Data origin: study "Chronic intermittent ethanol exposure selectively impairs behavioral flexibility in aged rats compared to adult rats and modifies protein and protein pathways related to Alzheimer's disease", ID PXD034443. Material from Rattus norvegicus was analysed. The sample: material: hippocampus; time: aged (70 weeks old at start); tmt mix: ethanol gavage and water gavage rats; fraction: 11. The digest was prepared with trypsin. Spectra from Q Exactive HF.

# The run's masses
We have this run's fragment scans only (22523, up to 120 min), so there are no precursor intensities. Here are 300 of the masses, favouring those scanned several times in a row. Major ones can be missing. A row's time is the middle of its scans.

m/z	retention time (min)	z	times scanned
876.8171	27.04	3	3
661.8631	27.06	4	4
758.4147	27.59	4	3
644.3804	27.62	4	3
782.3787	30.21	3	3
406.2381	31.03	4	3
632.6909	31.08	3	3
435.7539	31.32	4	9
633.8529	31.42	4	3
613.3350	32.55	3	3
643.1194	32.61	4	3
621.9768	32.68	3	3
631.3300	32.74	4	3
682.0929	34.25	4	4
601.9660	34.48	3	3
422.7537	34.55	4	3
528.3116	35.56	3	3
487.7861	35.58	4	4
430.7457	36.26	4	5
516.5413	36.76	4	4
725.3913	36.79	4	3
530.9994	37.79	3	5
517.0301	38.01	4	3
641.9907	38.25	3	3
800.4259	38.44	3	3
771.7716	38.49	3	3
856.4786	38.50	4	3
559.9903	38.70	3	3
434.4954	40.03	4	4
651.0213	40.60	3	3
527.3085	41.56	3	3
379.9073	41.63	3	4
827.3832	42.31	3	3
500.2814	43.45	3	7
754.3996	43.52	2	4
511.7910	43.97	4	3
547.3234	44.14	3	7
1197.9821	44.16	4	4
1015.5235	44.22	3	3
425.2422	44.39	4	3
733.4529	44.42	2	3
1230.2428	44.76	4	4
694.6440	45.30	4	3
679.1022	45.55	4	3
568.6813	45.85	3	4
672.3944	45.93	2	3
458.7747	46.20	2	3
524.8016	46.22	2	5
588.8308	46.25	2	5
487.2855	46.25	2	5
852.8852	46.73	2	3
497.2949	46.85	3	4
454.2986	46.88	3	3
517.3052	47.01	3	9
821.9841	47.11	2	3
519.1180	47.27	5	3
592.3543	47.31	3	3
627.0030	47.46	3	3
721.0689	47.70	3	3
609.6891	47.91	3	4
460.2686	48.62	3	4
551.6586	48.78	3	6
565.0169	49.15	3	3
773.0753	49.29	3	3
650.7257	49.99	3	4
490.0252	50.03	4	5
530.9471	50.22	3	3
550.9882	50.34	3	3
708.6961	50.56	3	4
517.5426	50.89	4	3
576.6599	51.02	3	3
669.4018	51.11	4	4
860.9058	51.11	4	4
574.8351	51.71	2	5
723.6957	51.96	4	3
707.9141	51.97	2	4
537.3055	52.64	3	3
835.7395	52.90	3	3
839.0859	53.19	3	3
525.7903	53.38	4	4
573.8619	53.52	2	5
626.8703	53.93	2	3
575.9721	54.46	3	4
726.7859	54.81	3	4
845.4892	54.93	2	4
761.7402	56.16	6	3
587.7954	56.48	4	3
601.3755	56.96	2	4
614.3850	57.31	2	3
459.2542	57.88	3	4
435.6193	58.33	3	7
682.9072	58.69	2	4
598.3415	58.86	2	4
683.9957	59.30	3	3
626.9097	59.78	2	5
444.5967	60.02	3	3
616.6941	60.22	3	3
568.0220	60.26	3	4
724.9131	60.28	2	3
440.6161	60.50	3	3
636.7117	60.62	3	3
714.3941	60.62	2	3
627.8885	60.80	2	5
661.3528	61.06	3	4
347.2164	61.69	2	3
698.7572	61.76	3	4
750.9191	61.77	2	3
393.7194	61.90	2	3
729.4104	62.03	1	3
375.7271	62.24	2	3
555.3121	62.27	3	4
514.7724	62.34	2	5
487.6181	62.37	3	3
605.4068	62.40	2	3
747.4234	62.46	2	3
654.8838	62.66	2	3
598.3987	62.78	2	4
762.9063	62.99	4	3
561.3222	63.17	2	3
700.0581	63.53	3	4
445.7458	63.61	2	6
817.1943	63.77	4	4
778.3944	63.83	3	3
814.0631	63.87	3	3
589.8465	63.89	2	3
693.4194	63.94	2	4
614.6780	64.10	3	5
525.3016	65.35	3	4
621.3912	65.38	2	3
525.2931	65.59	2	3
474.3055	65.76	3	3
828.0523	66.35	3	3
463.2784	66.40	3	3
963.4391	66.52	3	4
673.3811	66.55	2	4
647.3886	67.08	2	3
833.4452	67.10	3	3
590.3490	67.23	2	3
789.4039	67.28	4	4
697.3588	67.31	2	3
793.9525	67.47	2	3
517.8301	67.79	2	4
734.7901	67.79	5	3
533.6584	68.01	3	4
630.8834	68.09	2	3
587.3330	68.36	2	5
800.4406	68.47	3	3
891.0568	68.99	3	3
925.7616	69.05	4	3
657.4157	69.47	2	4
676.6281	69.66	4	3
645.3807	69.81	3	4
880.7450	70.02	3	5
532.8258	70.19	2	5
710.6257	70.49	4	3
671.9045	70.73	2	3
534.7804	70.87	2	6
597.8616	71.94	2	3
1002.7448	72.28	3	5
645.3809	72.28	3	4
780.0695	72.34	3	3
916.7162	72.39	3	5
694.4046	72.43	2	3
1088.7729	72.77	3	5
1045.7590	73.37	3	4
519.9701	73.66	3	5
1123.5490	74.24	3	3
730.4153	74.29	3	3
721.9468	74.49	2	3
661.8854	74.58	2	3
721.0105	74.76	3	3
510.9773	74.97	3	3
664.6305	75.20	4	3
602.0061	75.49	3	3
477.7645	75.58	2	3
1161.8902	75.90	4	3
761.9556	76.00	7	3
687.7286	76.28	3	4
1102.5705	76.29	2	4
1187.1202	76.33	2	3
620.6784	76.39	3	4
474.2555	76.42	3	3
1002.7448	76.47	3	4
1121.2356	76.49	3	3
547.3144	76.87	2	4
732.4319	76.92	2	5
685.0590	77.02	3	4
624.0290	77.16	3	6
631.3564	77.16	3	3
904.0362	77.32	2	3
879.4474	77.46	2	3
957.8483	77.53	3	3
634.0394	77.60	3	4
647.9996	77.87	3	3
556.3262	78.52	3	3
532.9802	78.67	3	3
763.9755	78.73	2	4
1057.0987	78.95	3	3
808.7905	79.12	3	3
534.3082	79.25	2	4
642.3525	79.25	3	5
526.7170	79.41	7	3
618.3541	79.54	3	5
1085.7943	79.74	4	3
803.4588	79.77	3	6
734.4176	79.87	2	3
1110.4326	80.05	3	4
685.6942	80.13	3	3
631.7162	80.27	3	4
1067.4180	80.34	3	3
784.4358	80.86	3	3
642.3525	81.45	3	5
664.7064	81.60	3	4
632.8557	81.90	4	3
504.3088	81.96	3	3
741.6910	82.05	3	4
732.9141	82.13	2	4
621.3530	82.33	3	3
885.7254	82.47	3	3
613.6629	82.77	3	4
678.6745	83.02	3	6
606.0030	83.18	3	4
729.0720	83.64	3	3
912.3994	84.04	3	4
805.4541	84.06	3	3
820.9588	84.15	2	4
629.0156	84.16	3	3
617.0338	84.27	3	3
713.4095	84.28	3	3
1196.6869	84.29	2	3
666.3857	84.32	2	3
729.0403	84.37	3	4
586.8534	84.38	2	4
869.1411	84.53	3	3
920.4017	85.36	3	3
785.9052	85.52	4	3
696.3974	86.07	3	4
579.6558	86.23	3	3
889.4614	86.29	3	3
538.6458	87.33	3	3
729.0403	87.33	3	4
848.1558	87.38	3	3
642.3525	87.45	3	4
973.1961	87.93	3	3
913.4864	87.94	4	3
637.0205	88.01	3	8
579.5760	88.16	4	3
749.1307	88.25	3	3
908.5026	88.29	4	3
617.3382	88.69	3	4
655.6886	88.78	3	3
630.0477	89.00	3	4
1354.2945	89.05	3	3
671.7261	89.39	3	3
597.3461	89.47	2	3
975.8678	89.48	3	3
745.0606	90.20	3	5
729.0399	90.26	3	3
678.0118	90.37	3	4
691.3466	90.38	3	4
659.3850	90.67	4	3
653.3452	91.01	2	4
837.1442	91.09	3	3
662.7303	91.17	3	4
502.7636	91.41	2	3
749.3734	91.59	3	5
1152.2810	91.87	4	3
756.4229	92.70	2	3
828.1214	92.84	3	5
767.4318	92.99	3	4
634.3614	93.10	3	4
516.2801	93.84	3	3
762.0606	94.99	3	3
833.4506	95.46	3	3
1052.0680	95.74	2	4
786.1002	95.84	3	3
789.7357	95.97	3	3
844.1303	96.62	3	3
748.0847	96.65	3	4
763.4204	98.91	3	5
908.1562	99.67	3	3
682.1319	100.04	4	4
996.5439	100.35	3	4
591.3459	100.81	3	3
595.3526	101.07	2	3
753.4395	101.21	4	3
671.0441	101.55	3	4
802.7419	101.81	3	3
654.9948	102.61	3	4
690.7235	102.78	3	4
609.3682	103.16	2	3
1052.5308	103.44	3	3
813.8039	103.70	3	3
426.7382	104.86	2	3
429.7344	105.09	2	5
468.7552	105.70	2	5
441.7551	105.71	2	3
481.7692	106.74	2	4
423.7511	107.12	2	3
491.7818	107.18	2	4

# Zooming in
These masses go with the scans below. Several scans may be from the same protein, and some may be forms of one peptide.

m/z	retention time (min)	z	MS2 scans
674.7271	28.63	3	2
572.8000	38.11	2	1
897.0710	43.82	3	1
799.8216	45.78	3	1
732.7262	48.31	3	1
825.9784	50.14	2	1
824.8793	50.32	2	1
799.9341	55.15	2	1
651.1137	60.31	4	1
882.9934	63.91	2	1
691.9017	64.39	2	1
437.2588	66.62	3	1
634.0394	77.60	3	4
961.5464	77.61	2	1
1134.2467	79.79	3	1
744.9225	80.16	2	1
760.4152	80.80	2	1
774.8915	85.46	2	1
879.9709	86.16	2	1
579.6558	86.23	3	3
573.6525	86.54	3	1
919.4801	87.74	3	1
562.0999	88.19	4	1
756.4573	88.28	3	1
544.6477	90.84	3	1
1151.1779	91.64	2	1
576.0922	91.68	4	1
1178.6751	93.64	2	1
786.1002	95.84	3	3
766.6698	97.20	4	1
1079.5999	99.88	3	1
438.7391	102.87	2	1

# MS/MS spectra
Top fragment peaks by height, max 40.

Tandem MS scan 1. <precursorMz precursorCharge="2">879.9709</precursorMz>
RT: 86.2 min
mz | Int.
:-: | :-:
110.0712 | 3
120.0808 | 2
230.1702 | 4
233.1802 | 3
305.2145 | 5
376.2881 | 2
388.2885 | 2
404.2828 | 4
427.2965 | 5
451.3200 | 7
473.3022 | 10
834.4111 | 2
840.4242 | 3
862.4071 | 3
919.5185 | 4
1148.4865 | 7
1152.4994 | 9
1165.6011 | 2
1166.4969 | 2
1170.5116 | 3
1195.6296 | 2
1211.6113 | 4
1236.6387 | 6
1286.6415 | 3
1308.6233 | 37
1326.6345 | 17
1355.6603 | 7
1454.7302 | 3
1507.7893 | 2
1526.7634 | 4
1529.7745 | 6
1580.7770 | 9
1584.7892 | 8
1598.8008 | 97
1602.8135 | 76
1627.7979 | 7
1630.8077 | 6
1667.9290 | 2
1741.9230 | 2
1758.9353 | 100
Candidate: [TMTpro]-VC[Carbamidomethyl]FELFADK[TMTpro] with a sodium ion in place of a proton (+21.982 Da); the site is not settled, 40%
Ion assignments: imm. F 120.0808 | whole tag 305.2145 | a1 376.2881 | b1 404.2828 | y1 451.3200 | b4 840.4242 | y5 919.5185 | y7 1195.6296 | b8 1308.6233 | y8 1355.6603 | precursor 1758.9353

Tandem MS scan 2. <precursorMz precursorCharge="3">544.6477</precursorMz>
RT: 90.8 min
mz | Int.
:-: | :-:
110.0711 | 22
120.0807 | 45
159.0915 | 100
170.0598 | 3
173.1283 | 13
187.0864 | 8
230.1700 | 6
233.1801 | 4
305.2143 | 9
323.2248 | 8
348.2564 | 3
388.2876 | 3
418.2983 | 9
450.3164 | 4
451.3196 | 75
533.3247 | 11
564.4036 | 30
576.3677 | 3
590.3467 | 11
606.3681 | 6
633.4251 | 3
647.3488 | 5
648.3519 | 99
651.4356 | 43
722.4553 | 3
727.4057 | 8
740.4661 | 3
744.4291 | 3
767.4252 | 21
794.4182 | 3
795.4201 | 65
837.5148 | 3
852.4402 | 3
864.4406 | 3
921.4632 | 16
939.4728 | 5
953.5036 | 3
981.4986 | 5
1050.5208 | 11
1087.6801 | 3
Candidate: [TMTpro]-LDDFWSLK[TMTpro], 99%
Ion assignments: imm. F 120.0807 | imm. W 159.0915 | whole tag 305.2143 | b1 418.2983 | y1 451.3196 | b2 533.3247 | y2 564.4036 | y3-H2O 633.4251 | b3 648.3519 | y3 651.4356 | a4 767.4252 | b4 795.4201 | y4 837.5148 | a5 953.5036 | b5 981.4986 | b6-H2O 1050.5208

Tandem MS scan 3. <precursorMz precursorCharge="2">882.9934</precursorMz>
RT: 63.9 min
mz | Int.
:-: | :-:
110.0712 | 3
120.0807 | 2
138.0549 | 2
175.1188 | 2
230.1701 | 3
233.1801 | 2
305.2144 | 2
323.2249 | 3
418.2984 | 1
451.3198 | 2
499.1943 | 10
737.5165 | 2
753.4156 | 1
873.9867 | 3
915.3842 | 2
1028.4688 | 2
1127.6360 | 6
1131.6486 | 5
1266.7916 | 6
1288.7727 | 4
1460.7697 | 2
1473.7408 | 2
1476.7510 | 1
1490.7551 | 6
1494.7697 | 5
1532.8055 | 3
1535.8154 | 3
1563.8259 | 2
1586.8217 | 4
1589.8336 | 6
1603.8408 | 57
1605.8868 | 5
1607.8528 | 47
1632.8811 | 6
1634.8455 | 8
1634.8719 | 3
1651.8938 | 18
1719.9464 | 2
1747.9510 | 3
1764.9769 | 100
Candidate: [TMTpro]-K[TMTpro]ITISDC[Carbamidomethyl]GQL with a sodium ion in place of a proton (+21.982 Da) (unlocalised), 40%
Ion assignments: whole tag 305.2144 | b1 737.5165 | b8++ 753.4156 | precursor-H2O++ 873.9867 | y8 915.3842 | y9 1028.4688 | b6 1288.7727 | precursor 1764.9769

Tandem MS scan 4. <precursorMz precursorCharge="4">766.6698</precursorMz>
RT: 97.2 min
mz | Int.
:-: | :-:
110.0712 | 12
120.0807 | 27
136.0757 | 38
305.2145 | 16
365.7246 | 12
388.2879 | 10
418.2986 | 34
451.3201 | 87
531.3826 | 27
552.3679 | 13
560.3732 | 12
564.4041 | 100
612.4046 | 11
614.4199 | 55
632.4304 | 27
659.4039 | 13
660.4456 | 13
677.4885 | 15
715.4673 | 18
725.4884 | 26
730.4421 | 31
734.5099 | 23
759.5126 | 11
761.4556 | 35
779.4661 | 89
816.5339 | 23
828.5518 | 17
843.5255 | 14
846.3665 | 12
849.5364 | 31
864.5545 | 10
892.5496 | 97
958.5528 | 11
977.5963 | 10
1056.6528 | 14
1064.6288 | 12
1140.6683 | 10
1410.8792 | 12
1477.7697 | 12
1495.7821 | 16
Candidate: [TMTpro]-IITM[Oxidation]LPSSMNSIEVYSGAN[Deamidated]GILK[TMTpro], 99%
Ion assignments: imm. Y 136.0757 | whole tag 305.2145 | b1 418.2986 | y1 451.3201 | b2 531.3826 | y2 564.4041 | b3-H2O 614.4199 | b3 632.4304 | y3 677.4885 | b4-CH4SO 715.4673 | y4 734.5099 | b4-H2O 761.4556 | b4 779.4661 | b5-CH4SO 828.5518 | y5 849.5364 | a5 864.5545 | b5 892.5496 | y7 977.5963 | y8 1064.6288 | b11-H2O 1477.7697 | b11 1495.7821

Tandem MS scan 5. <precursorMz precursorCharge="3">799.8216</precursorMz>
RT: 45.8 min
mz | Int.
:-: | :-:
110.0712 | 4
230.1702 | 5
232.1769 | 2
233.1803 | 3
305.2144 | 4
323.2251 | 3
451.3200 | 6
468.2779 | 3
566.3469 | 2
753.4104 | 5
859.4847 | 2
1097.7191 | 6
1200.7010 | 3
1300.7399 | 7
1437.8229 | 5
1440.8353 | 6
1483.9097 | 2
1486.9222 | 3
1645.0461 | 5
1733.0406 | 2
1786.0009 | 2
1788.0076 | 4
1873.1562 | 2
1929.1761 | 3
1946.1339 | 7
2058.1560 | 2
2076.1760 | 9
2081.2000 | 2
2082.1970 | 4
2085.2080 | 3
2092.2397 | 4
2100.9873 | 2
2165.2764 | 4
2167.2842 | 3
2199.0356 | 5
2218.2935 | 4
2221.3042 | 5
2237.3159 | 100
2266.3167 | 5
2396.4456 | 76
Candidate: [TMTpro]-YGIDK[TMTpro]DK[TMTpro]VDK[TMTpro], 90%
Ion assignments: whole tag 305.2144 | y1 451.3200 | b1 468.2779 | y2 566.3469 | b4 753.4104 | y4 1097.7191 | b6 1300.7399 | y6 1645.0461 | b7 1733.0406 | y8 1873.1562

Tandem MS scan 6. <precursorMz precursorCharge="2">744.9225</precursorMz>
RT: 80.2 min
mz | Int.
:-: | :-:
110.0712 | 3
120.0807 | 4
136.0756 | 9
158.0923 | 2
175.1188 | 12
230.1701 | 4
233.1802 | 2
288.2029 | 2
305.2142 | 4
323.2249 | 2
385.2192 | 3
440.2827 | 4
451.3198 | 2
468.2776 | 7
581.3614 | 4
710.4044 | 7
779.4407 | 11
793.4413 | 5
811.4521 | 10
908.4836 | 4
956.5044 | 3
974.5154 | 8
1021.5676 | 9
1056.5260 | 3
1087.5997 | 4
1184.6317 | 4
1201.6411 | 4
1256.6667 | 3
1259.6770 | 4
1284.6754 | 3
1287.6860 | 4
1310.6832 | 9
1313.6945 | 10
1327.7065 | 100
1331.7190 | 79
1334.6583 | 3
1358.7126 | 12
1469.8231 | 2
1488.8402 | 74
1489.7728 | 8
Candidate: [TMTpro]-YLETYLNLR, 99%
Ion assignments: imm. Y 136.0756 | y1-NH3 158.0923 | y1 175.1188 | y2 288.2029 | whole tag 305.2142 | y3-NH3 385.2192 | a1 440.2827 | b1 468.2776 | b2 581.3614 | b3 710.4044 | y6 779.4407 | b4-H2O 793.4413 | b4 811.4521 | y7 908.4836 | b5-H2O 956.5044 | b5 974.5154 | y8 1021.5676 | b6 1087.5997 | b7 1201.6411 | precursor 1488.8402

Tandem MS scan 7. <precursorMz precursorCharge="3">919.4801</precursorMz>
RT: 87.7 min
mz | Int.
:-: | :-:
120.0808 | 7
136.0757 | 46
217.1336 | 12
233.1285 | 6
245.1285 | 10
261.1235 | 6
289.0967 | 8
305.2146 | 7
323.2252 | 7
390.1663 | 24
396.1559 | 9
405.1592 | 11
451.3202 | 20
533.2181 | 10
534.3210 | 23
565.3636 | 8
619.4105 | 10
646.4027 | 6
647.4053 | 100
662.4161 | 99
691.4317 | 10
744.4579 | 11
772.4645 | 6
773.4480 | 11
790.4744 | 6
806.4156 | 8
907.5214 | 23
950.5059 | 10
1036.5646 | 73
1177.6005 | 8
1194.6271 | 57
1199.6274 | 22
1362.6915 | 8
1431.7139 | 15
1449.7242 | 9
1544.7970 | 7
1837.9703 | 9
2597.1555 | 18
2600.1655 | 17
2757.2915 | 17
Candidate: [TMTpro]-TQLPYEYYSLPFC[Carbamidomethyl]QPNK[TMTpro], 99%
Ion assignments: imm. F 120.0808 | imm. Y 136.0757 | internal-PF-CO 217.1336 | internal-PY-CO 233.1285 | internal-PF 245.1285 | internal-PY 261.1235 | internal-C[Carbamidomethyl]Q 289.0967 | whole tag 305.2146 | internal-PYE 390.1663 | internal-PFC[Carbamidomethyl] 405.1592 | y1 451.3202 | internal-PFC[Carbamidomethyl]Q 533.2181 | b2 534.3210 | y2 565.3636 | a3 619.4105 | b3 647.4053 | y3 662.4161 | b4 744.4579 | y4-H2O 772.4645 | y4-NH3 773.4480 | y4 790.4744 | b5 907.5214 | y5 950.5059 | b6 1036.5646 | y7-NH3 1177.6005 | y7 1194.6271 | b7 1199.6274 | b8 1362.6915 | b9-H2O 1431.7139 | b9 1449.7242 | b10-H2O 1544.7970

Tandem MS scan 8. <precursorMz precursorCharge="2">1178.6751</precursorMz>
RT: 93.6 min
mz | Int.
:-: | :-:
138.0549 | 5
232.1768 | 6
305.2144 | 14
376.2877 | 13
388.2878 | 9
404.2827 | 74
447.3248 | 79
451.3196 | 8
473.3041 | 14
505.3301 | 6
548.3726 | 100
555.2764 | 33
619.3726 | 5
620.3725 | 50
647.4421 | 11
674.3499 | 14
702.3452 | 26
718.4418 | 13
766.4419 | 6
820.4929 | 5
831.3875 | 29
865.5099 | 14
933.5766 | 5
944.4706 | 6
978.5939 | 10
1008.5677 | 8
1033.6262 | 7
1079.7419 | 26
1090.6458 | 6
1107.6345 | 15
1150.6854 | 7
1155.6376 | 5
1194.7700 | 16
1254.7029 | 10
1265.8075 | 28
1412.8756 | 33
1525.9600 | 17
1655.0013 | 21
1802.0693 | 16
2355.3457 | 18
Candidate: [TMTpro]-VC[Trioxidation]FELFADK[TMTpro]VPK[TMTpro], 90%
Ion assignments: whole tag 305.2144 | a1 376.2877 | b1 404.2827 | y1 451.3196 | y2 548.3726 | b2 555.2764 | internal-ADK[TMTpro] 619.3726 | y3 647.4421 | a3 674.3499 | b3 702.3452 | internal-ADK[TMTpro]V 718.4418 | internal-FADK[TMTpro] 766.4419 | b4 831.3875 | b5 944.4706 | y4 1079.7419 | y5 1194.7700 | y6 1265.8075 | y7 1412.8756 | y8 1525.9600 | y9 1655.0013 | y10 1802.0693

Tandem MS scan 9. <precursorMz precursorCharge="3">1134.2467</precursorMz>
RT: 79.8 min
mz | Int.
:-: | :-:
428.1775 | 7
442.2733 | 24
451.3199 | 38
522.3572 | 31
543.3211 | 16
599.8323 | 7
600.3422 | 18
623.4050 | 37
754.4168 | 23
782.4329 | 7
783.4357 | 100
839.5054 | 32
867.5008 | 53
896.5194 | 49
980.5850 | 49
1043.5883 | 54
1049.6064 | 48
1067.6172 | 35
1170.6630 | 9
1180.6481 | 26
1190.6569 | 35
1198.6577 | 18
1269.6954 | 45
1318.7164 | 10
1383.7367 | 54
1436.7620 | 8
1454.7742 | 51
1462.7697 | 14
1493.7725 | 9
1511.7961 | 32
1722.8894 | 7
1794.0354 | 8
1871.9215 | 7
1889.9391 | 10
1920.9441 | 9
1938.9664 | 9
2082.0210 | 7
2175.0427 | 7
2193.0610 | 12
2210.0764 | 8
Candidate: [TMTpro]-HTGPGILSMANAGPNTN[Deamidated]GSQFFIC[Carbamidomethyl]TAK[TMTpro], 90%; alternatively [TMTpro]-HTGPGILSMANAGPN[Deamidated]TNGSQFFIC[Carbamidomethyl]TAK[TMTpro], 10%
The doubt is over which residue is modified.
Ion assignments (best match): internal-PNTN[Deamidated] 428.1775 | b1 442.2733 | y1 451.3199 | y2 522.3572 | b2 543.3211 | b9++ 599.8323 | b3 600.3422 | y3 623.4050 | b5 754.4168 | y4 783.4357 | a6 839.5054 | b6 867.5008 | y5 896.5194 | b7 980.5850 | y6 1043.5883 | b8-H2O 1049.6064 | b8 1067.6172 | a9 1170.6630 | b9-H2O 1180.6481 | y7 1190.6569 | b9 1198.6577 | b10 1269.6954 | y8 1318.7164 | b11 1383.7367 | b12-H2O 1436.7620 | b12 1454.7742 | y10 1462.7697 | b13-H2O 1493.7725 | b13 1511.7961 | b15 1722.8894 | y14-H2O 1871.9215 | y14 1889.9391 | b17-H2O 1920.9441 | b17 1938.9664 | b20-H2O 2193.0610

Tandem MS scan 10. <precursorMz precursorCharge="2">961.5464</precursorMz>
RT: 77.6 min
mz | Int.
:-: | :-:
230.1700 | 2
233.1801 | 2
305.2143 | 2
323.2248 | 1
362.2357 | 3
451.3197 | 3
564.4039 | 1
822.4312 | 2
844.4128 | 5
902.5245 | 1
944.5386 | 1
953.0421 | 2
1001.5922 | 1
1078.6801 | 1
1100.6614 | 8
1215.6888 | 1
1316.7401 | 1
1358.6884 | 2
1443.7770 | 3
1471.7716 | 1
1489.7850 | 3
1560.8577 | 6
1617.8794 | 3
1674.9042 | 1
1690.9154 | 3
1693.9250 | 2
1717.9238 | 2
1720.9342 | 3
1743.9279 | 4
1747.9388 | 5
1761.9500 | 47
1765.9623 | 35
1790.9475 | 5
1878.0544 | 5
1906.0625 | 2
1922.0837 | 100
Candidate: unknown

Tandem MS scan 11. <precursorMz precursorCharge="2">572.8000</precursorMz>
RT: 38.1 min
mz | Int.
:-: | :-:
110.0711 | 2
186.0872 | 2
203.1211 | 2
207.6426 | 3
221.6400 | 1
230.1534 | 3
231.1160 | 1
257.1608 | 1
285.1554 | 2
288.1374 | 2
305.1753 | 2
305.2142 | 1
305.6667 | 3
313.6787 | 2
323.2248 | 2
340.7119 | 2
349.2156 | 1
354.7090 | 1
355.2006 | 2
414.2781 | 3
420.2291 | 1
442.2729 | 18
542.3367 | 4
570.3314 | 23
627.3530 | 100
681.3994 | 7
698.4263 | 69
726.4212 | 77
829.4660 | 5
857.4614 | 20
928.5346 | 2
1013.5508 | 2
Candidate: unassigned

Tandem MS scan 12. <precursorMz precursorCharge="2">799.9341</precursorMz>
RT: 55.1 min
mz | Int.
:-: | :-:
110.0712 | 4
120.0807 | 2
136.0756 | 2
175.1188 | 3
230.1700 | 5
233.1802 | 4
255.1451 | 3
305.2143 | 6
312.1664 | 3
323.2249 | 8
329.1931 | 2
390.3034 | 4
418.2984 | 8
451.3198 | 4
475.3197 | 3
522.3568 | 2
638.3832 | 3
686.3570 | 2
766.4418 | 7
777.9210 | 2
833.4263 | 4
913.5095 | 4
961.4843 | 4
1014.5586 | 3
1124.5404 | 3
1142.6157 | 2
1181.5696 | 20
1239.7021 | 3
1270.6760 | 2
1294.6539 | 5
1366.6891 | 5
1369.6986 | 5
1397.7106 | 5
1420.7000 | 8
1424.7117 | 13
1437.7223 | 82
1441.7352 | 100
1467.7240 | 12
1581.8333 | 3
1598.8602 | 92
Candidate: [TMTpro]-LGYQFTQQGPR, 99%
Ion assignments: imm. F 120.0807 | imm. Y 136.0756 | y1 175.1188 | y2-NH3 255.1451 | whole tag 305.2143 | y3-NH3 312.1664 | y3 329.1931 | a1 390.3034 | b1 418.2984 | b2 475.3197 | b3 638.3832 | y6 686.3570 | b4 766.4418 | y7 833.4263 | b5 913.5095 | y8 961.4843 | b6 1014.5586 | y9 1124.5404 | b7 1142.6157 | y10 1181.5696 | b8 1270.6760 | precursor 1598.8602

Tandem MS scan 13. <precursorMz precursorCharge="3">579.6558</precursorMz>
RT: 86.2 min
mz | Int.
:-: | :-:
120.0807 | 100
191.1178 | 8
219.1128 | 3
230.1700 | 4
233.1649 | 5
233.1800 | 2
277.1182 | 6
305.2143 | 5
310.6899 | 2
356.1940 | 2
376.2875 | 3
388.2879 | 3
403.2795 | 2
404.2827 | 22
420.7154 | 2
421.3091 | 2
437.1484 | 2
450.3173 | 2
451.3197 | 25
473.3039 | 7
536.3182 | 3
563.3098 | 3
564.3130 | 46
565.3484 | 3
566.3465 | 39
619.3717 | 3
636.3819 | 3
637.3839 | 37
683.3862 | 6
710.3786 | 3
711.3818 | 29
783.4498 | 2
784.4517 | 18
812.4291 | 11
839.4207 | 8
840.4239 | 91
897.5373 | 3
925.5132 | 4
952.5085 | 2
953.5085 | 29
Candidate: [TMTpro]-VC[Carbamidomethyl]FELFADK[TMTpro], 99%
Ion assignments: imm. F 120.0807 | internal-FA-CO 191.1178 | internal-FA 219.1128 | internal-FE 277.1182 | whole tag 305.2143 | a1 376.2875 | b1 404.2827 | internal-C[Carbamidomethyl]FE 437.1484 | y1 451.3197 | a2 536.3182 | b2 564.3130 | y2 566.3465 | y3-H2O 619.3717 | y3 637.3839 | a3 683.3862 | b3 711.3818 | y4 784.4517 | a4 812.4291 | b4 840.4239 | y5 897.5373 | a5 925.5132 | b5 953.5085

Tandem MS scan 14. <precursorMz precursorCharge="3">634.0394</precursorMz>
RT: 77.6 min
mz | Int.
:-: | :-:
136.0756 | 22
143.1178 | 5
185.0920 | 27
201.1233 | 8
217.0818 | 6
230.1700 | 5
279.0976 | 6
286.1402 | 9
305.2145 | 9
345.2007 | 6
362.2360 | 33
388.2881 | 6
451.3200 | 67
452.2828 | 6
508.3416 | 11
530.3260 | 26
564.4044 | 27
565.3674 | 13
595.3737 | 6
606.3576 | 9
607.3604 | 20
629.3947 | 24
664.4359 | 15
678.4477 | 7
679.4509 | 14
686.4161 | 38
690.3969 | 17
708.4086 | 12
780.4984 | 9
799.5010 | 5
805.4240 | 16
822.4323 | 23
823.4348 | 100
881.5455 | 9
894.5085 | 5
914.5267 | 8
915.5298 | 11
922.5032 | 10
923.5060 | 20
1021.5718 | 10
Candidate: [TMTpro]-GPFTDVVTTNLK[TMTpro], 99%
Ion assignments: whole tag 305.2145 | b1 362.2360 | y1 451.3200 | y2 564.4044 | b3 606.3576 | y3 678.4477 | b5 822.4323

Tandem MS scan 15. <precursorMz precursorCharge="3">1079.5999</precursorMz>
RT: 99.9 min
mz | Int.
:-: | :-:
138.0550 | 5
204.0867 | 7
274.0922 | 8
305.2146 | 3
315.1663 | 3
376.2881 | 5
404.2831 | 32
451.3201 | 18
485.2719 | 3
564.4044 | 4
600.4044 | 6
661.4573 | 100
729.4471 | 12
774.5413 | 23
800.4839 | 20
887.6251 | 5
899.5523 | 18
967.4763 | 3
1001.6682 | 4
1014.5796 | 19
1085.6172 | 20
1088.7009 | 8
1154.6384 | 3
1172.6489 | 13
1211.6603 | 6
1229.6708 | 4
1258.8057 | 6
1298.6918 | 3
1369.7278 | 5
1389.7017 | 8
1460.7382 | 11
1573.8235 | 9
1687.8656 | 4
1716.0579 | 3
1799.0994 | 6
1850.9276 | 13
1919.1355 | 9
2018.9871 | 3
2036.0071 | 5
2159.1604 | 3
Candidate: [TMTpro]-VPVEAVDASGC[Carbamidomethyl]AINYQGLSNLLPLK[TMTpro], 99%
Ion assignments: whole tag 305.2146 | internal-LSN 315.1663 | a1 376.2881 | b1 404.2831 | y1 451.3201 | y2 564.4044 | b3 600.4044 | y3 661.4573 | b4 729.4471 | y4 774.5413 | b5 800.4839 | y5 887.6251 | b6 899.5523 | y6 1001.6682 | b7 1014.5796 | b8 1085.6172 | y7 1088.7009 | b9-H2O 1154.6384 | b9 1172.6489 | b10-H2O 1211.6603 | b10 1229.6708 | y9 1258.8057 | b11 1389.7017 | b12 1460.7382 | b13 1573.8235 | b14 1687.8656 | b15 1850.9276 | b17-NH3 2018.9871 | b17 2036.0071

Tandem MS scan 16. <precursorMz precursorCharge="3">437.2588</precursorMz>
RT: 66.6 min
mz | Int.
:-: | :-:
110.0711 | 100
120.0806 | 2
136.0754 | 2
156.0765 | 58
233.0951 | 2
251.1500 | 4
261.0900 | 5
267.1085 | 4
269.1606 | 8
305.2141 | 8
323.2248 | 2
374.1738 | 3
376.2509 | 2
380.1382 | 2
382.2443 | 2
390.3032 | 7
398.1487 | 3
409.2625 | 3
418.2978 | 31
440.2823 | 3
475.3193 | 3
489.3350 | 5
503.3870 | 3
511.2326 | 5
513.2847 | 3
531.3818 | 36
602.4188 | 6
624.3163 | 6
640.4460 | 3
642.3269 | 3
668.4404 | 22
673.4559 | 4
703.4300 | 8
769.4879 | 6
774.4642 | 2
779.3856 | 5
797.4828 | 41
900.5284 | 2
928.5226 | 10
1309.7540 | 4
Candidate: [TMTpro]-LLHEMLLH, 99%
Ion assignments: imm. H 110.0711 | y1 156.0765 | internal-EM-CO 233.0951 | y2-H2O 251.1500 | internal-EM 261.0900 | internal-HE 267.1085 | y2 269.1606 | whole tag 305.2141 | internal-EML 374.1738 | internal-HEM-H2O 380.1382 | y3 382.2443 | a1 390.3032 | internal-HEM 398.1487 | b1 418.2978 | a2 503.3870 | internal-LHEM 511.2326 | y4 513.2847 | b2 531.3818 | y5-H2O 624.3163 | a3 640.4460 | y5 642.3269 | b3 668.4404 | a4 769.4879 | y6 779.3856 | b4 797.4828 | a5 900.5284 | b5 928.5226 | precursor 1309.7540

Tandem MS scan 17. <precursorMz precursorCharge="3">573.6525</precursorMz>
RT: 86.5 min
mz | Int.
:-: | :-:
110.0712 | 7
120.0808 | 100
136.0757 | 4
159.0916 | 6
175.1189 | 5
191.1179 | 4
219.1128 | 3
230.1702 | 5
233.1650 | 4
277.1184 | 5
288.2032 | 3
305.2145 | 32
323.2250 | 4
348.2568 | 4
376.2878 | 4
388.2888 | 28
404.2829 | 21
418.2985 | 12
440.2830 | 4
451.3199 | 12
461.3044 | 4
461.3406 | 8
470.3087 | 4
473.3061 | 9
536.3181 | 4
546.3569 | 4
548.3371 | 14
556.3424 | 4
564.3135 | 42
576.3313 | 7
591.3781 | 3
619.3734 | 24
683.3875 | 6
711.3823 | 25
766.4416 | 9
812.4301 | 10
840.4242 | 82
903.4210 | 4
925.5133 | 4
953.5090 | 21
Relative to scan 13, the neutral mass is about 18.01 Da lighter. Shared peaks include scan 13's b1, b2, b3, b4, b5 and y1. Moved by the same mass: that scan's y2 to 548.3371, y3 to 619.3734, y4 to 766.4416.
Candidate: [TMTpro]-VC[Carbamidomethyl]FELFAD[Dehydrated]K[TMTpro], 90%
Ion assignments: imm. F 120.0808 | internal-FA-CO 191.1179 | internal-FA 219.1128 | internal-FE 277.1184 | whole tag 305.2145 | a1 376.2878 | b1 404.2829 | y1 451.3199 | a2 536.3181 | y2 548.3371 | b2 564.3135 | y3 619.3734 | a3 683.3875 | b3 711.3823 | y4 766.4416 | a4 812.4301 | b4 840.4242 | a5 925.5133 | b5 953.5090

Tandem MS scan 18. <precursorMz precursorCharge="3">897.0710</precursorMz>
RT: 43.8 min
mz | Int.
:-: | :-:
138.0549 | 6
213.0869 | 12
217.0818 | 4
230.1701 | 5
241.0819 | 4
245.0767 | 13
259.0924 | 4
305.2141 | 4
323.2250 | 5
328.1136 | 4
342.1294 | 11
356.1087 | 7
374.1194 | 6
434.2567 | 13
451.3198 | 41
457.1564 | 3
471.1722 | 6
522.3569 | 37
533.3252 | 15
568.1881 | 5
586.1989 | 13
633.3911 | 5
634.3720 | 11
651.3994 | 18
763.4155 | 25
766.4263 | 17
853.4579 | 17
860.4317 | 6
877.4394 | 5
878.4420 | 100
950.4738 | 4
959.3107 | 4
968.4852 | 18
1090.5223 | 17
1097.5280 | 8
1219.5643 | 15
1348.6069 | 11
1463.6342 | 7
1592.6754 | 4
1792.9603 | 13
Candidate: [TMTpro]-EVTEDPDEEDEEDSDEAK[TMTpro], 99%
Ion assignments: internal-DP 213.0869 | internal-ED-CO 217.0818 | internal-EE-H2O 241.0819 | internal-ED 245.0767 | internal-EE 259.0924 | whole tag 305.2141 | internal-DPD 328.1136 | internal-EDP 342.1294 | internal-DEE-H2O 356.1087 | internal-DEE 374.1194 | b1 434.2567 | y1 451.3198 | internal-EDPD 457.1564 | internal-PDEE 471.1722 | y2 522.3569 | b2 533.3252 | internal-PDEED 586.1989 | y3-H2O 633.3911 | b3 634.3720 | y3 651.3994 | b4 763.4155 | y4 766.4263 | y5 853.4579 | b5-H2O 860.4317 | b5 878.4420 | y6-H2O 950.4738 | y6 968.4852 | b7 1090.5223 | y7 1097.5280 | b8 1219.5643 | b9 1348.6069 | b10 1463.6342 | b11 1592.6754

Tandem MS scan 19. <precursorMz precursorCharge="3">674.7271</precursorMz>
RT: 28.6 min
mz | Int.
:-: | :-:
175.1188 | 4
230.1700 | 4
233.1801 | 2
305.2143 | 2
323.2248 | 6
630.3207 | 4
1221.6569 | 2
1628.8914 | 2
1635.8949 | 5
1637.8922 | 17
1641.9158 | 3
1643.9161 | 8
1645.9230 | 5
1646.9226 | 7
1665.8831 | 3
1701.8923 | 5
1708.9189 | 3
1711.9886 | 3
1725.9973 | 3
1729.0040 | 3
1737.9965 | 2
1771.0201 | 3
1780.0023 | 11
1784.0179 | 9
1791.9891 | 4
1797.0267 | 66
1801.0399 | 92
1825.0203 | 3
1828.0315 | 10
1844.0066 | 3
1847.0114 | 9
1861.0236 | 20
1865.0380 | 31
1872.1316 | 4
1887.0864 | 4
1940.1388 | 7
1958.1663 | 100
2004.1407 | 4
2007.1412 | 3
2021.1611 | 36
Candidate: [TMTpro]-K[TMTpro]LM[Oxidation]EEC[Carbamidomethyl]K[TMTpro]R, 60%
Ion assignments: y1 175.1188 | whole tag 305.2143 | y7-CH4SO 1221.6569

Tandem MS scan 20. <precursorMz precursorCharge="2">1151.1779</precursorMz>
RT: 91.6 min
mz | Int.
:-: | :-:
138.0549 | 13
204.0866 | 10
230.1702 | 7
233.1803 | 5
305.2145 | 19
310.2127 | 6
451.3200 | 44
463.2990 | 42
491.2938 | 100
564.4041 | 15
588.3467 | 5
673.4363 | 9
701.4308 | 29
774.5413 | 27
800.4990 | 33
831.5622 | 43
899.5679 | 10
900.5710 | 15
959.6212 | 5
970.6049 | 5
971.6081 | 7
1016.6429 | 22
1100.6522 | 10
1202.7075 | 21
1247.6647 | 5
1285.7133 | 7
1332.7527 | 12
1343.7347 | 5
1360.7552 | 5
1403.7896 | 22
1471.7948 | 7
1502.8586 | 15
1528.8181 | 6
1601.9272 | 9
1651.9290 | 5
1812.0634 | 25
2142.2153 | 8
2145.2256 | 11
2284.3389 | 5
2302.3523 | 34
Candidate: [TMTpro]-WPIVVAEGEGQGPLIK[TMTpro], 99%
Ion assignments: whole tag 305.2145 | internal-PIV 310.2127 | y1 451.3200 | a1 463.2990 | b1 491.2938 | y2 564.4041 | b2 588.3467 | a3 673.4363 | b3 701.4308 | y4 774.5413 | b4 800.4990 | y5 831.5622 | b5 899.5679 | y6 959.6212 | b6 970.6049 | y7 1016.6429 | y9 1202.7075 | b9 1285.7133

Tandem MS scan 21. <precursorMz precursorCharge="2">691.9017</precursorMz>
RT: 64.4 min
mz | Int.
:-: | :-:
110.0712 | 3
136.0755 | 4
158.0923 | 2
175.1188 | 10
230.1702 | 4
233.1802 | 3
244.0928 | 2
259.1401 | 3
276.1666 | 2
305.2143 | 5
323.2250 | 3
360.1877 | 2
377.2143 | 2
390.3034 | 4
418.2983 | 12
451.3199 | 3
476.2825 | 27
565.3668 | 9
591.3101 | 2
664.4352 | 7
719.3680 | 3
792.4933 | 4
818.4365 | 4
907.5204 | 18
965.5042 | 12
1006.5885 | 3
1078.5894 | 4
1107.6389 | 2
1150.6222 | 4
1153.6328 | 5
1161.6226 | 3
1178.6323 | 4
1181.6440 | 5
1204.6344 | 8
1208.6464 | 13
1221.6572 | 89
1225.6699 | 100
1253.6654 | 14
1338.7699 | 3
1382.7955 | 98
Candidate: [TMTpro]-LFVQDVTTR, 99%
Ion assignments: y1-NH3 158.0923 | y1 175.1188 | y2-NH3 259.1401 | y2 276.1666 | whole tag 305.2143 | y6++ 360.1877 | y3 377.2143 | a1 390.3034 | b1 418.2983 | y4 476.2825 | b2 565.3668 | y5 591.3101 | b3 664.4352 | y6 719.3680 | b4 792.4933 | y7 818.4365 | b5 907.5204 | y8 965.5042 | b6 1006.5885 | b7 1107.6389 | precursor 1382.7955

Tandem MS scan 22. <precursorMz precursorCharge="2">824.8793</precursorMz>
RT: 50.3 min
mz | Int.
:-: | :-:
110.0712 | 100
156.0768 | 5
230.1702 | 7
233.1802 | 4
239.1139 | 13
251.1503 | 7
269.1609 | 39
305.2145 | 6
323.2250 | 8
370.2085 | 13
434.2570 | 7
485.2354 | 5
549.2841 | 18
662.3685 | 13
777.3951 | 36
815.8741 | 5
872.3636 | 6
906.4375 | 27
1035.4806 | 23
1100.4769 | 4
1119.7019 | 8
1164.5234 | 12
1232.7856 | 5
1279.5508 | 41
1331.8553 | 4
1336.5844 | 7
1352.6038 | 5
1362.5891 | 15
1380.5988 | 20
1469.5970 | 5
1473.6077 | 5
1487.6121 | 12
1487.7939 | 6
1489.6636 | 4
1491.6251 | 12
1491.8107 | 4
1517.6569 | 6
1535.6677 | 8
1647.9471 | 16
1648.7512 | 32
Candidate: [TMTpro]-EDLDEEEDTHL, 99%
Ion assignments: imm. H 110.0712 | internal-TH 239.1139 | y2-H2O 251.1503 | y2 269.1609 | whole tag 305.2145 | y3 370.2085 | b1 434.2570 | y4 485.2354 | b2 549.2841 | b3 662.3685 | b4 777.3951 | precursor-H2O++ 815.8741 | y7 872.3636 | b5 906.4375 | b6 1035.4806 | y9 1100.4769 | b7 1164.5234 | b8 1279.5508 | a9 1352.6038 | b9-H2O 1362.5891 | b9 1380.5988 | a10 1489.6636 | b10 1517.6569 | precursor 1648.7512

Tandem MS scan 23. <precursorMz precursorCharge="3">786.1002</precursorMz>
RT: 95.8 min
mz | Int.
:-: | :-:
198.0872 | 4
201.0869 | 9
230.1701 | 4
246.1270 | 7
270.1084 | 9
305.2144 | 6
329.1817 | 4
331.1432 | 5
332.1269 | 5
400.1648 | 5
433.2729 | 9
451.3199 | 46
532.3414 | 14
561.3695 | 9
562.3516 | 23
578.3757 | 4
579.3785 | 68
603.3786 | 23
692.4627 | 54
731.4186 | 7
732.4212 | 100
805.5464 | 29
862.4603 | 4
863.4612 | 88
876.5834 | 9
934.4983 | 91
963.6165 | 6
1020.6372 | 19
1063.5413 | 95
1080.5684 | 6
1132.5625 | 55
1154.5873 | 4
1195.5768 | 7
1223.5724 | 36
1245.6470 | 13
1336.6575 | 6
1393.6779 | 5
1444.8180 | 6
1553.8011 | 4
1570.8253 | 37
Candidate: [TMTpro]-QVAEMAEC[Carbamidomethyl]IGSALIQK[TMTpro], 99%
Ion assignments: internal-AE 201.0869 | whole tag 305.2144 | internal-IGSA 329.1817 | internal-C[Carbamidomethyl]IG 331.1432 | internal-AEM 332.1269 | b1 433.2729 | y1 451.3199 | b2 532.3414 | y2-H2O 561.3695 | y2-NH3 562.3516 | y2 579.3785 | b3 603.3786 | y3 692.4627 | b4 732.4212 | y4 805.5464 | b5 863.4612 | y5 876.5834 | b6 934.4983 | y6 963.6165 | y7 1020.6372 | b7 1063.5413 | a8 1195.5768 | b8 1223.5724 | b9 1336.6575 | b10 1393.6779

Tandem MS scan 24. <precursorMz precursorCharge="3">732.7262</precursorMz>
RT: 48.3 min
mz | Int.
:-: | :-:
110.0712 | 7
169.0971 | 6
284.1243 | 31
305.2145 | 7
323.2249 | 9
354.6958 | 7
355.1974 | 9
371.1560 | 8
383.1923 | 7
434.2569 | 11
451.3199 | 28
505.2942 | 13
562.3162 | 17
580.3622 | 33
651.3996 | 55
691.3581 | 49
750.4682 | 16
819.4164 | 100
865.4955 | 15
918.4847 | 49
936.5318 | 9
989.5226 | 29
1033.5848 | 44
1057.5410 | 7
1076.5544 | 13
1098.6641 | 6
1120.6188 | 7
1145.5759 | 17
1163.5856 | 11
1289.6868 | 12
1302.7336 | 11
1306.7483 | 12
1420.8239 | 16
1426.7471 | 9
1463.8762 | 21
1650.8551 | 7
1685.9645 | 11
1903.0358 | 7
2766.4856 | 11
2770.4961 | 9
Candidate: [TMTpro]-EAGEQVASSPADVAEK[TMTpro], 99%
Ion assignments: internal-PA 169.0971 | internal-PAD 284.1243 | whole tag 305.2145 | internal-SPAD 371.1560 | internal-PADV 383.1923 | b1 434.2569 | y1 451.3199 | b2 505.2942 | b3 562.3162 | y2 580.3622 | y3 651.3996 | b4 691.3581 | y4 750.4682 | b5 819.4164 | y5 865.4955 | b6 918.4847 | y6 936.5318 | b7 989.5226 | y7 1033.5848 | b8 1076.5544 | y8 1120.6188 | b9-H2O 1145.5759 | b9 1163.5856

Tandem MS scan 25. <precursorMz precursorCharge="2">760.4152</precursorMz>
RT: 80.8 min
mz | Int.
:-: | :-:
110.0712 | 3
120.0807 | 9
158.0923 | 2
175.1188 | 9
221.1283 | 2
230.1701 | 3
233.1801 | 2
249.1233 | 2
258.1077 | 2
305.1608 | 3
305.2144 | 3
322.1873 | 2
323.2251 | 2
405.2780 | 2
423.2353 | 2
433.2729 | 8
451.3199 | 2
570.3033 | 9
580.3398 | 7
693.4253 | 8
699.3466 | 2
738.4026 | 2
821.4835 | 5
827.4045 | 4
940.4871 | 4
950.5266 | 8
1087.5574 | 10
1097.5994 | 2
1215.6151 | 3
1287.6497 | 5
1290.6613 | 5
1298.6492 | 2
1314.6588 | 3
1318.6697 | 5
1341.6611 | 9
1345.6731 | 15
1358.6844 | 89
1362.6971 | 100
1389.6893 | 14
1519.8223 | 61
Candidate: [TMTpro]-QFIQEFTFR, 99%
Ion assignments: imm. F 120.0807 | y1-NH3 158.0923 | y1 175.1188 | y2-NH3 305.1608 | whole tag 305.2144 | y2 322.1873 | a1 405.2780 | y3 423.2353 | b1 433.2729 | y4 570.3033 | b2 580.3398 | b3 693.4253 | y5 699.3466 | b4 821.4835 | y6 827.4045 | y7 940.4871 | b5 950.5266 | y8 1087.5574 | b6 1097.5994 | precursor 1519.8223

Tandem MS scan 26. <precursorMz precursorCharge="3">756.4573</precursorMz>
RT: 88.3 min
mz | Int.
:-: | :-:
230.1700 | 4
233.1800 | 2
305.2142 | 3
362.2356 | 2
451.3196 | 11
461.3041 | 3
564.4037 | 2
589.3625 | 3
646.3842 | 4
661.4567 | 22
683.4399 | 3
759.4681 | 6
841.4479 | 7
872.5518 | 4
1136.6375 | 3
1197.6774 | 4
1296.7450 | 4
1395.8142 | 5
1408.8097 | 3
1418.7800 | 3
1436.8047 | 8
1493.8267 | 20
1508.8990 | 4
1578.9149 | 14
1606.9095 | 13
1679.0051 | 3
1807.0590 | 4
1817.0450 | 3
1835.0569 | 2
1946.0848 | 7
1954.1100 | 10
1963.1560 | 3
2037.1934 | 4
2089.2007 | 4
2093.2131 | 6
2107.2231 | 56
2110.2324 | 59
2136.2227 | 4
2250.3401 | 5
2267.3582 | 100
Candidate: [TMTpro]-GVQGIIVVNTEGIPIK[TMTpro] with a sodium ion in place of a proton (+21.982 Da); the site is not settled, 90%
Ion assignments: whole tag 305.2142 | b1 362.2356 | y1 451.3196 | b2 461.3041 | y2 564.4037 | b3 589.3625 | b4 646.3842 | y3 661.4567 | b5 759.4681 | b6 872.5518 | y8 1197.6774 | y9 1296.7450 | y10 1395.8142 | a11 1408.8097 | b11 1436.8047 | b12 1493.8267 | y11 1508.8990 | a13 1578.9149 | b13 1606.9095 | y13 1679.0051 | y14 1807.0590 | b15 1817.0450 | precursor 2267.3582

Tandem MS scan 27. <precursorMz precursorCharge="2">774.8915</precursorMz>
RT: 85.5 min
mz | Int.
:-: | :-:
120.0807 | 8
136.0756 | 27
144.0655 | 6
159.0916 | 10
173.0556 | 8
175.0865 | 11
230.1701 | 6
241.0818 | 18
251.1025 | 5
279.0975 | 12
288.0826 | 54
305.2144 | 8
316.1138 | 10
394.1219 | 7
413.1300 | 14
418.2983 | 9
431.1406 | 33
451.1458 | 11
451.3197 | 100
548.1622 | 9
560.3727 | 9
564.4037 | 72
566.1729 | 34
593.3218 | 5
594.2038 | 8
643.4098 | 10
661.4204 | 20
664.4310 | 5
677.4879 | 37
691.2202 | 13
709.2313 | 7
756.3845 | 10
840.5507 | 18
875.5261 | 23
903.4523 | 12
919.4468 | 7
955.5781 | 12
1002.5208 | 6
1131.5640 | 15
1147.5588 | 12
Candidate: [Acetyl]-TDGDYDYLIK[TMTpro], 99%
Ion assignments: imm. Y 136.0756 | b1 144.0655 | internal-DG 173.0556 | b2-H2O 241.0818 | internal-DY-CO 251.1025 | internal-DY 279.0975 | internal-DGD 288.0826 | whole tag 305.2144 | b3 316.1138 | internal-DYD 394.1219 | b4-H2O 413.1300 | b4 431.1406 | internal-DGDY 451.1458 | y1 451.3197 | y2 564.4037 | b5 594.2038 | y3 677.4879 | b6-H2O 691.2202 | b6 709.2313 | y4 840.5507 | y5 955.5781

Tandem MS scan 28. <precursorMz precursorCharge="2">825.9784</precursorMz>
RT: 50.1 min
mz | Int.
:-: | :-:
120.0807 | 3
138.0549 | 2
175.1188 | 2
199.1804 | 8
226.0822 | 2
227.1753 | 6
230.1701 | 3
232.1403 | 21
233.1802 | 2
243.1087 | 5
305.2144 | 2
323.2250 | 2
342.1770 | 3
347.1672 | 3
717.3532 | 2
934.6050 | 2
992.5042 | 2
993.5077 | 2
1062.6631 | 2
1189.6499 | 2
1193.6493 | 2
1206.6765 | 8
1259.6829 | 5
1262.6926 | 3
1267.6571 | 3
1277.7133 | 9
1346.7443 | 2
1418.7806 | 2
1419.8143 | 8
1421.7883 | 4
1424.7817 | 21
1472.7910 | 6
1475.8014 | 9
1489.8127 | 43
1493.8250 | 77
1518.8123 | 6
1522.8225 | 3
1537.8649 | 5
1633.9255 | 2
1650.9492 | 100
Candidate: LIFAGK[TMTpro]QLEDGR, 99%
Ion assignments: imm. F 120.0807 | y1 175.1188 | a2 199.1804 | b2 227.1753 | y2 232.1403 | whole tag 305.2144 | y3 347.1672 | y6 717.3532 | b6 934.6050 | b7 1062.6631 | y8-NH3 1189.6499 | y8 1206.6765 | y9 1277.7133 | b10 1419.8143 | y10 1424.7817 | y11 1537.8649 | precursor 1650.9492

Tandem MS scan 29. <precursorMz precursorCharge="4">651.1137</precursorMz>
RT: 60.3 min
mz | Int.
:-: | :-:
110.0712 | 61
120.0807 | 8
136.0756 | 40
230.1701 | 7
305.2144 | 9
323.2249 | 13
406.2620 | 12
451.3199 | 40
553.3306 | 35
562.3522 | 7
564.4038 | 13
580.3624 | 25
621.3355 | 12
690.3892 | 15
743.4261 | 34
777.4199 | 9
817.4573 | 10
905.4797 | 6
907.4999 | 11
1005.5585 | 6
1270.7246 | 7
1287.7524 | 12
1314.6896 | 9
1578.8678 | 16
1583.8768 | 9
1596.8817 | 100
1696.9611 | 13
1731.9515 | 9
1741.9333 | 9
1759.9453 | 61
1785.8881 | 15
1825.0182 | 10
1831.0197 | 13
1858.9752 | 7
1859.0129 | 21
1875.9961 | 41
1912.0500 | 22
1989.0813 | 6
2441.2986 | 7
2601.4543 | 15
Candidate: [TMTpro]-TFHSQLLRPPDYVYEK[TMTpro], 99%
Ion assignments: imm. H 110.0712 | imm. F 120.0807 | imm. Y 136.0756 | whole tag 305.2144 | b1 406.2620 | y1 451.3199 | b2 553.3306 | y2-H2O 562.3522 | y2 580.3624 | b3 690.3892 | y3 743.4261 | b4 777.4199 | b5 905.4797 | y5 1005.5585 | b8-NH3 1270.7246 | b8 1287.7524 | y8 1314.6896 | b11-H2O 1578.8678 | y10 1583.8768 | b11 1596.8817 | y11 1696.9611 | a12 1731.9515 | b12-H2O 1741.9333 | b12 1759.9453 | y12 1825.0182 | a13 1831.0197 | b13 1859.0129 | y13 1912.0500

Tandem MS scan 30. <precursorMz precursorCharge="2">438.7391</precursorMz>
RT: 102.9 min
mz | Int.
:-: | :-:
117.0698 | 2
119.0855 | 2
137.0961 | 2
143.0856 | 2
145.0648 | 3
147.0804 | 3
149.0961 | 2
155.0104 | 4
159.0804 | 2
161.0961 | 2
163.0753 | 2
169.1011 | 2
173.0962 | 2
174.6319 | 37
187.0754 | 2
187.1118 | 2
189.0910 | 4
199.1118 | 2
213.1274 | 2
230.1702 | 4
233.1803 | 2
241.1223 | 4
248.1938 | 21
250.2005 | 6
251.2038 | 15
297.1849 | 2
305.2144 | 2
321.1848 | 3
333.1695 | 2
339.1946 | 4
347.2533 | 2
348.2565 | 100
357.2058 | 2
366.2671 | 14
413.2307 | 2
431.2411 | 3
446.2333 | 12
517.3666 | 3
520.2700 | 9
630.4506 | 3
Candidate: no reliable match

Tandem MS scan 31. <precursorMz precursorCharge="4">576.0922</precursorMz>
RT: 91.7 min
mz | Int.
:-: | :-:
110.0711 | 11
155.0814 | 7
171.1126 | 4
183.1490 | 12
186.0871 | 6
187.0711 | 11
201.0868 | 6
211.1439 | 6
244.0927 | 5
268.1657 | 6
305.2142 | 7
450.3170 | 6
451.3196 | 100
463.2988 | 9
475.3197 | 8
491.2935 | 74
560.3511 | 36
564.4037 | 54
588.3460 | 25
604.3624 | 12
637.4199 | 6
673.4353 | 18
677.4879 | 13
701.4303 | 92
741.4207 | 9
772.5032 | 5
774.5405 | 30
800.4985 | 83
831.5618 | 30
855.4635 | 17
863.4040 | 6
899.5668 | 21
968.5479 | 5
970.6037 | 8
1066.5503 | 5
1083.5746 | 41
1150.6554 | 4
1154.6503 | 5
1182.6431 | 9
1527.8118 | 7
Same neutral mass as scan 20, in a different charge state and at about the same time. Recurring here: that scan's b3, b4, b5, b6, y1, y2, y4 and y5.
Candidate: [TMTpro]-WPIVVAEGEGQGPLIK[TMTpro], 99%
Ion assignments: internal-GP 155.0814 | internal-VA 171.1126 | internal-PI-CO 183.1490 | internal-GQ 186.0871 | internal-EG 187.0711 | internal-AE 201.0868 | internal-PI 211.1439 | internal-GEG 244.0927 | internal-GPL 268.1657 | whole tag 305.2142 | y1 451.3196 | a1 463.2988 | b1 491.2935 | a2 560.3511 | y2 564.4037 | b2 588.3460 | a3 673.4353 | y3 677.4879 | b3 701.4303 | a4 772.5032 | y4 774.5405 | b4 800.4985 | y5 831.5618 | b5 899.5668 | b6 970.6037 | b12 1527.8118

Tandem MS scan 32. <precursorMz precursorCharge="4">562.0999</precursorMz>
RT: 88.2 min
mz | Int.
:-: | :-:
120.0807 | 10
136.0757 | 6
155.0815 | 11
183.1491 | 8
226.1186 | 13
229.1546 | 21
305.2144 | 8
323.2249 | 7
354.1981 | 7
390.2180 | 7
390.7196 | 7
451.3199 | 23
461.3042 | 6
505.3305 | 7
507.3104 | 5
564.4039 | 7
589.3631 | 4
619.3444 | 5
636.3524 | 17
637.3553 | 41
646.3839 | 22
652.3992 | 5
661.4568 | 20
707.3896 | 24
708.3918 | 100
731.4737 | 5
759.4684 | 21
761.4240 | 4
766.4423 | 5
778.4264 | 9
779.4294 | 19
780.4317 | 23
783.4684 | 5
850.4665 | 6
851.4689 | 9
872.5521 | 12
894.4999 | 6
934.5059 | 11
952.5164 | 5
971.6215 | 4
Against scan 26, this peptide measures about 21.98 Da lighter. Recurring here: scan 26's b2, b3, b4, b5, b6, y1, y2 and y3.
Candidate: [TMTpro]-GVQGIIVVNTEGIPIK[TMTpro], 99%
Ion assignments: whole tag 305.2144 | y1 451.3199 | b2 461.3042 | y2 564.4039 | b3 589.3631 | b4 646.3839 | y3 661.4568 | a5 731.4737 | b5 759.4684 | b6 872.5521 | b7 971.6215

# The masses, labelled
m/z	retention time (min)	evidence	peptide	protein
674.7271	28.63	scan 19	[TMTpro]-K[TMTpro]LM[Oxidation]EEC[Carbamidomethyl]K[TMTpro]R (uncertain)	Vapa, if the peptide is right
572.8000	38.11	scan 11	not assigned	-
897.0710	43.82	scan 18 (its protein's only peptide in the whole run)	[TMTpro]-EVTEDPDEEDEEDSDEAK[TMTpro]	Cebpz (rests on one peptide)
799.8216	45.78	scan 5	[TMTpro]-YGIDK[TMTpro]DK[TMTpro]VDK[TMTpro]	Cttn
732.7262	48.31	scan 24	[TMTpro]-EAGEQVASSPADVAEK[TMTpro]	Hibadh
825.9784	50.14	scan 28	LIFAGK[TMTpro]QLEDGR	Rps27a (or a close relative)
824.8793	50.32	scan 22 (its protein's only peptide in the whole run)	[TMTpro]-EDLDEEEDTHL	Podxl (rests on one peptide)
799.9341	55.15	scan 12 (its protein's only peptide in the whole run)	[TMTpro]-LGYQFTQQGPR	Tmod3 (rests on one peptide)
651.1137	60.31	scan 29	[TMTpro]-TFHSQLLRPPDYVYEK[TMTpro]	Tmem132b
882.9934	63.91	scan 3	[TMTpro]-K[TMTpro]ITISDC[Carbamidomethyl]GQL plus a sodium ion in place of a proton (+21.982 Da), site not determined (only a guess)	Ppia, if the peptide is right
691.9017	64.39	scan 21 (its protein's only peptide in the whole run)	[TMTpro]-LFVQDVTTR	Kif5a (rests on one peptide)
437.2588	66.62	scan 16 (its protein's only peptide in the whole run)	[TMTpro]-LLHEMLLH	Gga3 (rests on one peptide)
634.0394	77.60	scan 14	[TMTpro]-GPFTDVVTTNLK[TMTpro]	Vapa (or a close relative)
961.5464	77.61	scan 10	not assigned	-
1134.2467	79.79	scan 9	[TMTpro]-HTGPGILSMANAGPNTN[Deamidated]GSQFFIC[Carbamidomethyl]TAK[TMTpro] (site uncertain)	Ppia
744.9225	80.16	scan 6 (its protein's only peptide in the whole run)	[TMTpro]-YLETYLNLR	Pon2 (rests on one peptide)
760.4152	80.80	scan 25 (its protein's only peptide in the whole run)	[TMTpro]-QFIQEFTFR	Trappc8 (rests on one peptide)
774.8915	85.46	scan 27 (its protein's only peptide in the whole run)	[Acetyl]-TDGDYDYLIK[TMTpro]	Rab27b (rests on one peptide)
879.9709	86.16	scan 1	[TMTpro]-VC[Carbamidomethyl]FELFADK[TMTpro] plus a sodium ion in place of a proton (+21.982 Da), site not determined (only a guess)	Ppia, if the peptide is right
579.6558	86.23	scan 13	[TMTpro]-VC[Carbamidomethyl]FELFADK[TMTpro]	Ppia
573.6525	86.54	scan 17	[TMTpro]-VC[Carbamidomethyl]FELFAD[Dehydrated]K[TMTpro]	Ppia
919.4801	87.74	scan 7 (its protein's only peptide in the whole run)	[TMTpro]-TQLPYEYYSLPFC[Carbamidomethyl]QPNK[TMTpro]	Tm9sf4 (rests on one peptide)
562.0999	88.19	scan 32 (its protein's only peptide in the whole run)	[TMTpro]-GVQGIIVVNTEGIPIK[TMTpro]	Dynlrb1 (rests on one peptide)
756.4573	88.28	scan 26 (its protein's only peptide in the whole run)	[TMTpro]-GVQGIIVVNTEGIPIK[TMTpro] and a sodium ion in place of a proton (+21.982 Da), position not fixed by the fragments	Dynlrb1 (rests on one peptide)
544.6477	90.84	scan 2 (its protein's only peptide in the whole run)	[TMTpro]-LDDFWSLK[TMTpro]	Mkln1 (rests on one peptide)
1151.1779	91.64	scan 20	[TMTpro]-WPIVVAEGEGQGPLIK[TMTpro]	Tmem132b
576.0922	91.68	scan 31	[TMTpro]-WPIVVAEGEGQGPLIK[TMTpro]	Tmem132b
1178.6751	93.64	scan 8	[TMTpro]-VC[Trioxidation]FELFADK[TMTpro]VPK[TMTpro]	Ppia
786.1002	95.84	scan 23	[TMTpro]-QVAEMAEC[Carbamidomethyl]IGSALIQK[TMTpro]	Acsl1
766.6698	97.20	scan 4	[TMTpro]-IITM[Oxidation]LPSSMNSIEVYSGAN[Deamidated]GILK[TMTpro]	Hibadh
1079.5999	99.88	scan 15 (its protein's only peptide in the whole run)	[TMTpro]-VPVEAVDASGC[Carbamidomethyl]AINYQGLSNLLPLK[TMTpro]	Dmac2 (rests on one peptide)
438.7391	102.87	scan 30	not assigned	-

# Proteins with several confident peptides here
- Scans 4 and 24: 2 peptides of 3-hydroxyisobutyrate dehydrogenase, mitochondrial (Hibadh, P29266). These scans cover residues 79-94 and 98-120 of its 335 residues.
- Scans 8, 9, 13 and 17: 3 peptides of Peptidyl-prolyl cis-trans isomerase A (Ppia, P10111). These scans cover residues 20-31 and 92-118 of its 164 residues. Scans 1 and 3 may belong here too.
- Scans 20, 29 and 31: 2 peptides of Transmembrane protein 132B (Tmem132b, A0A0G2K3D9). These scans cover residues 748-763 and 992-1007 of its 1078 residues.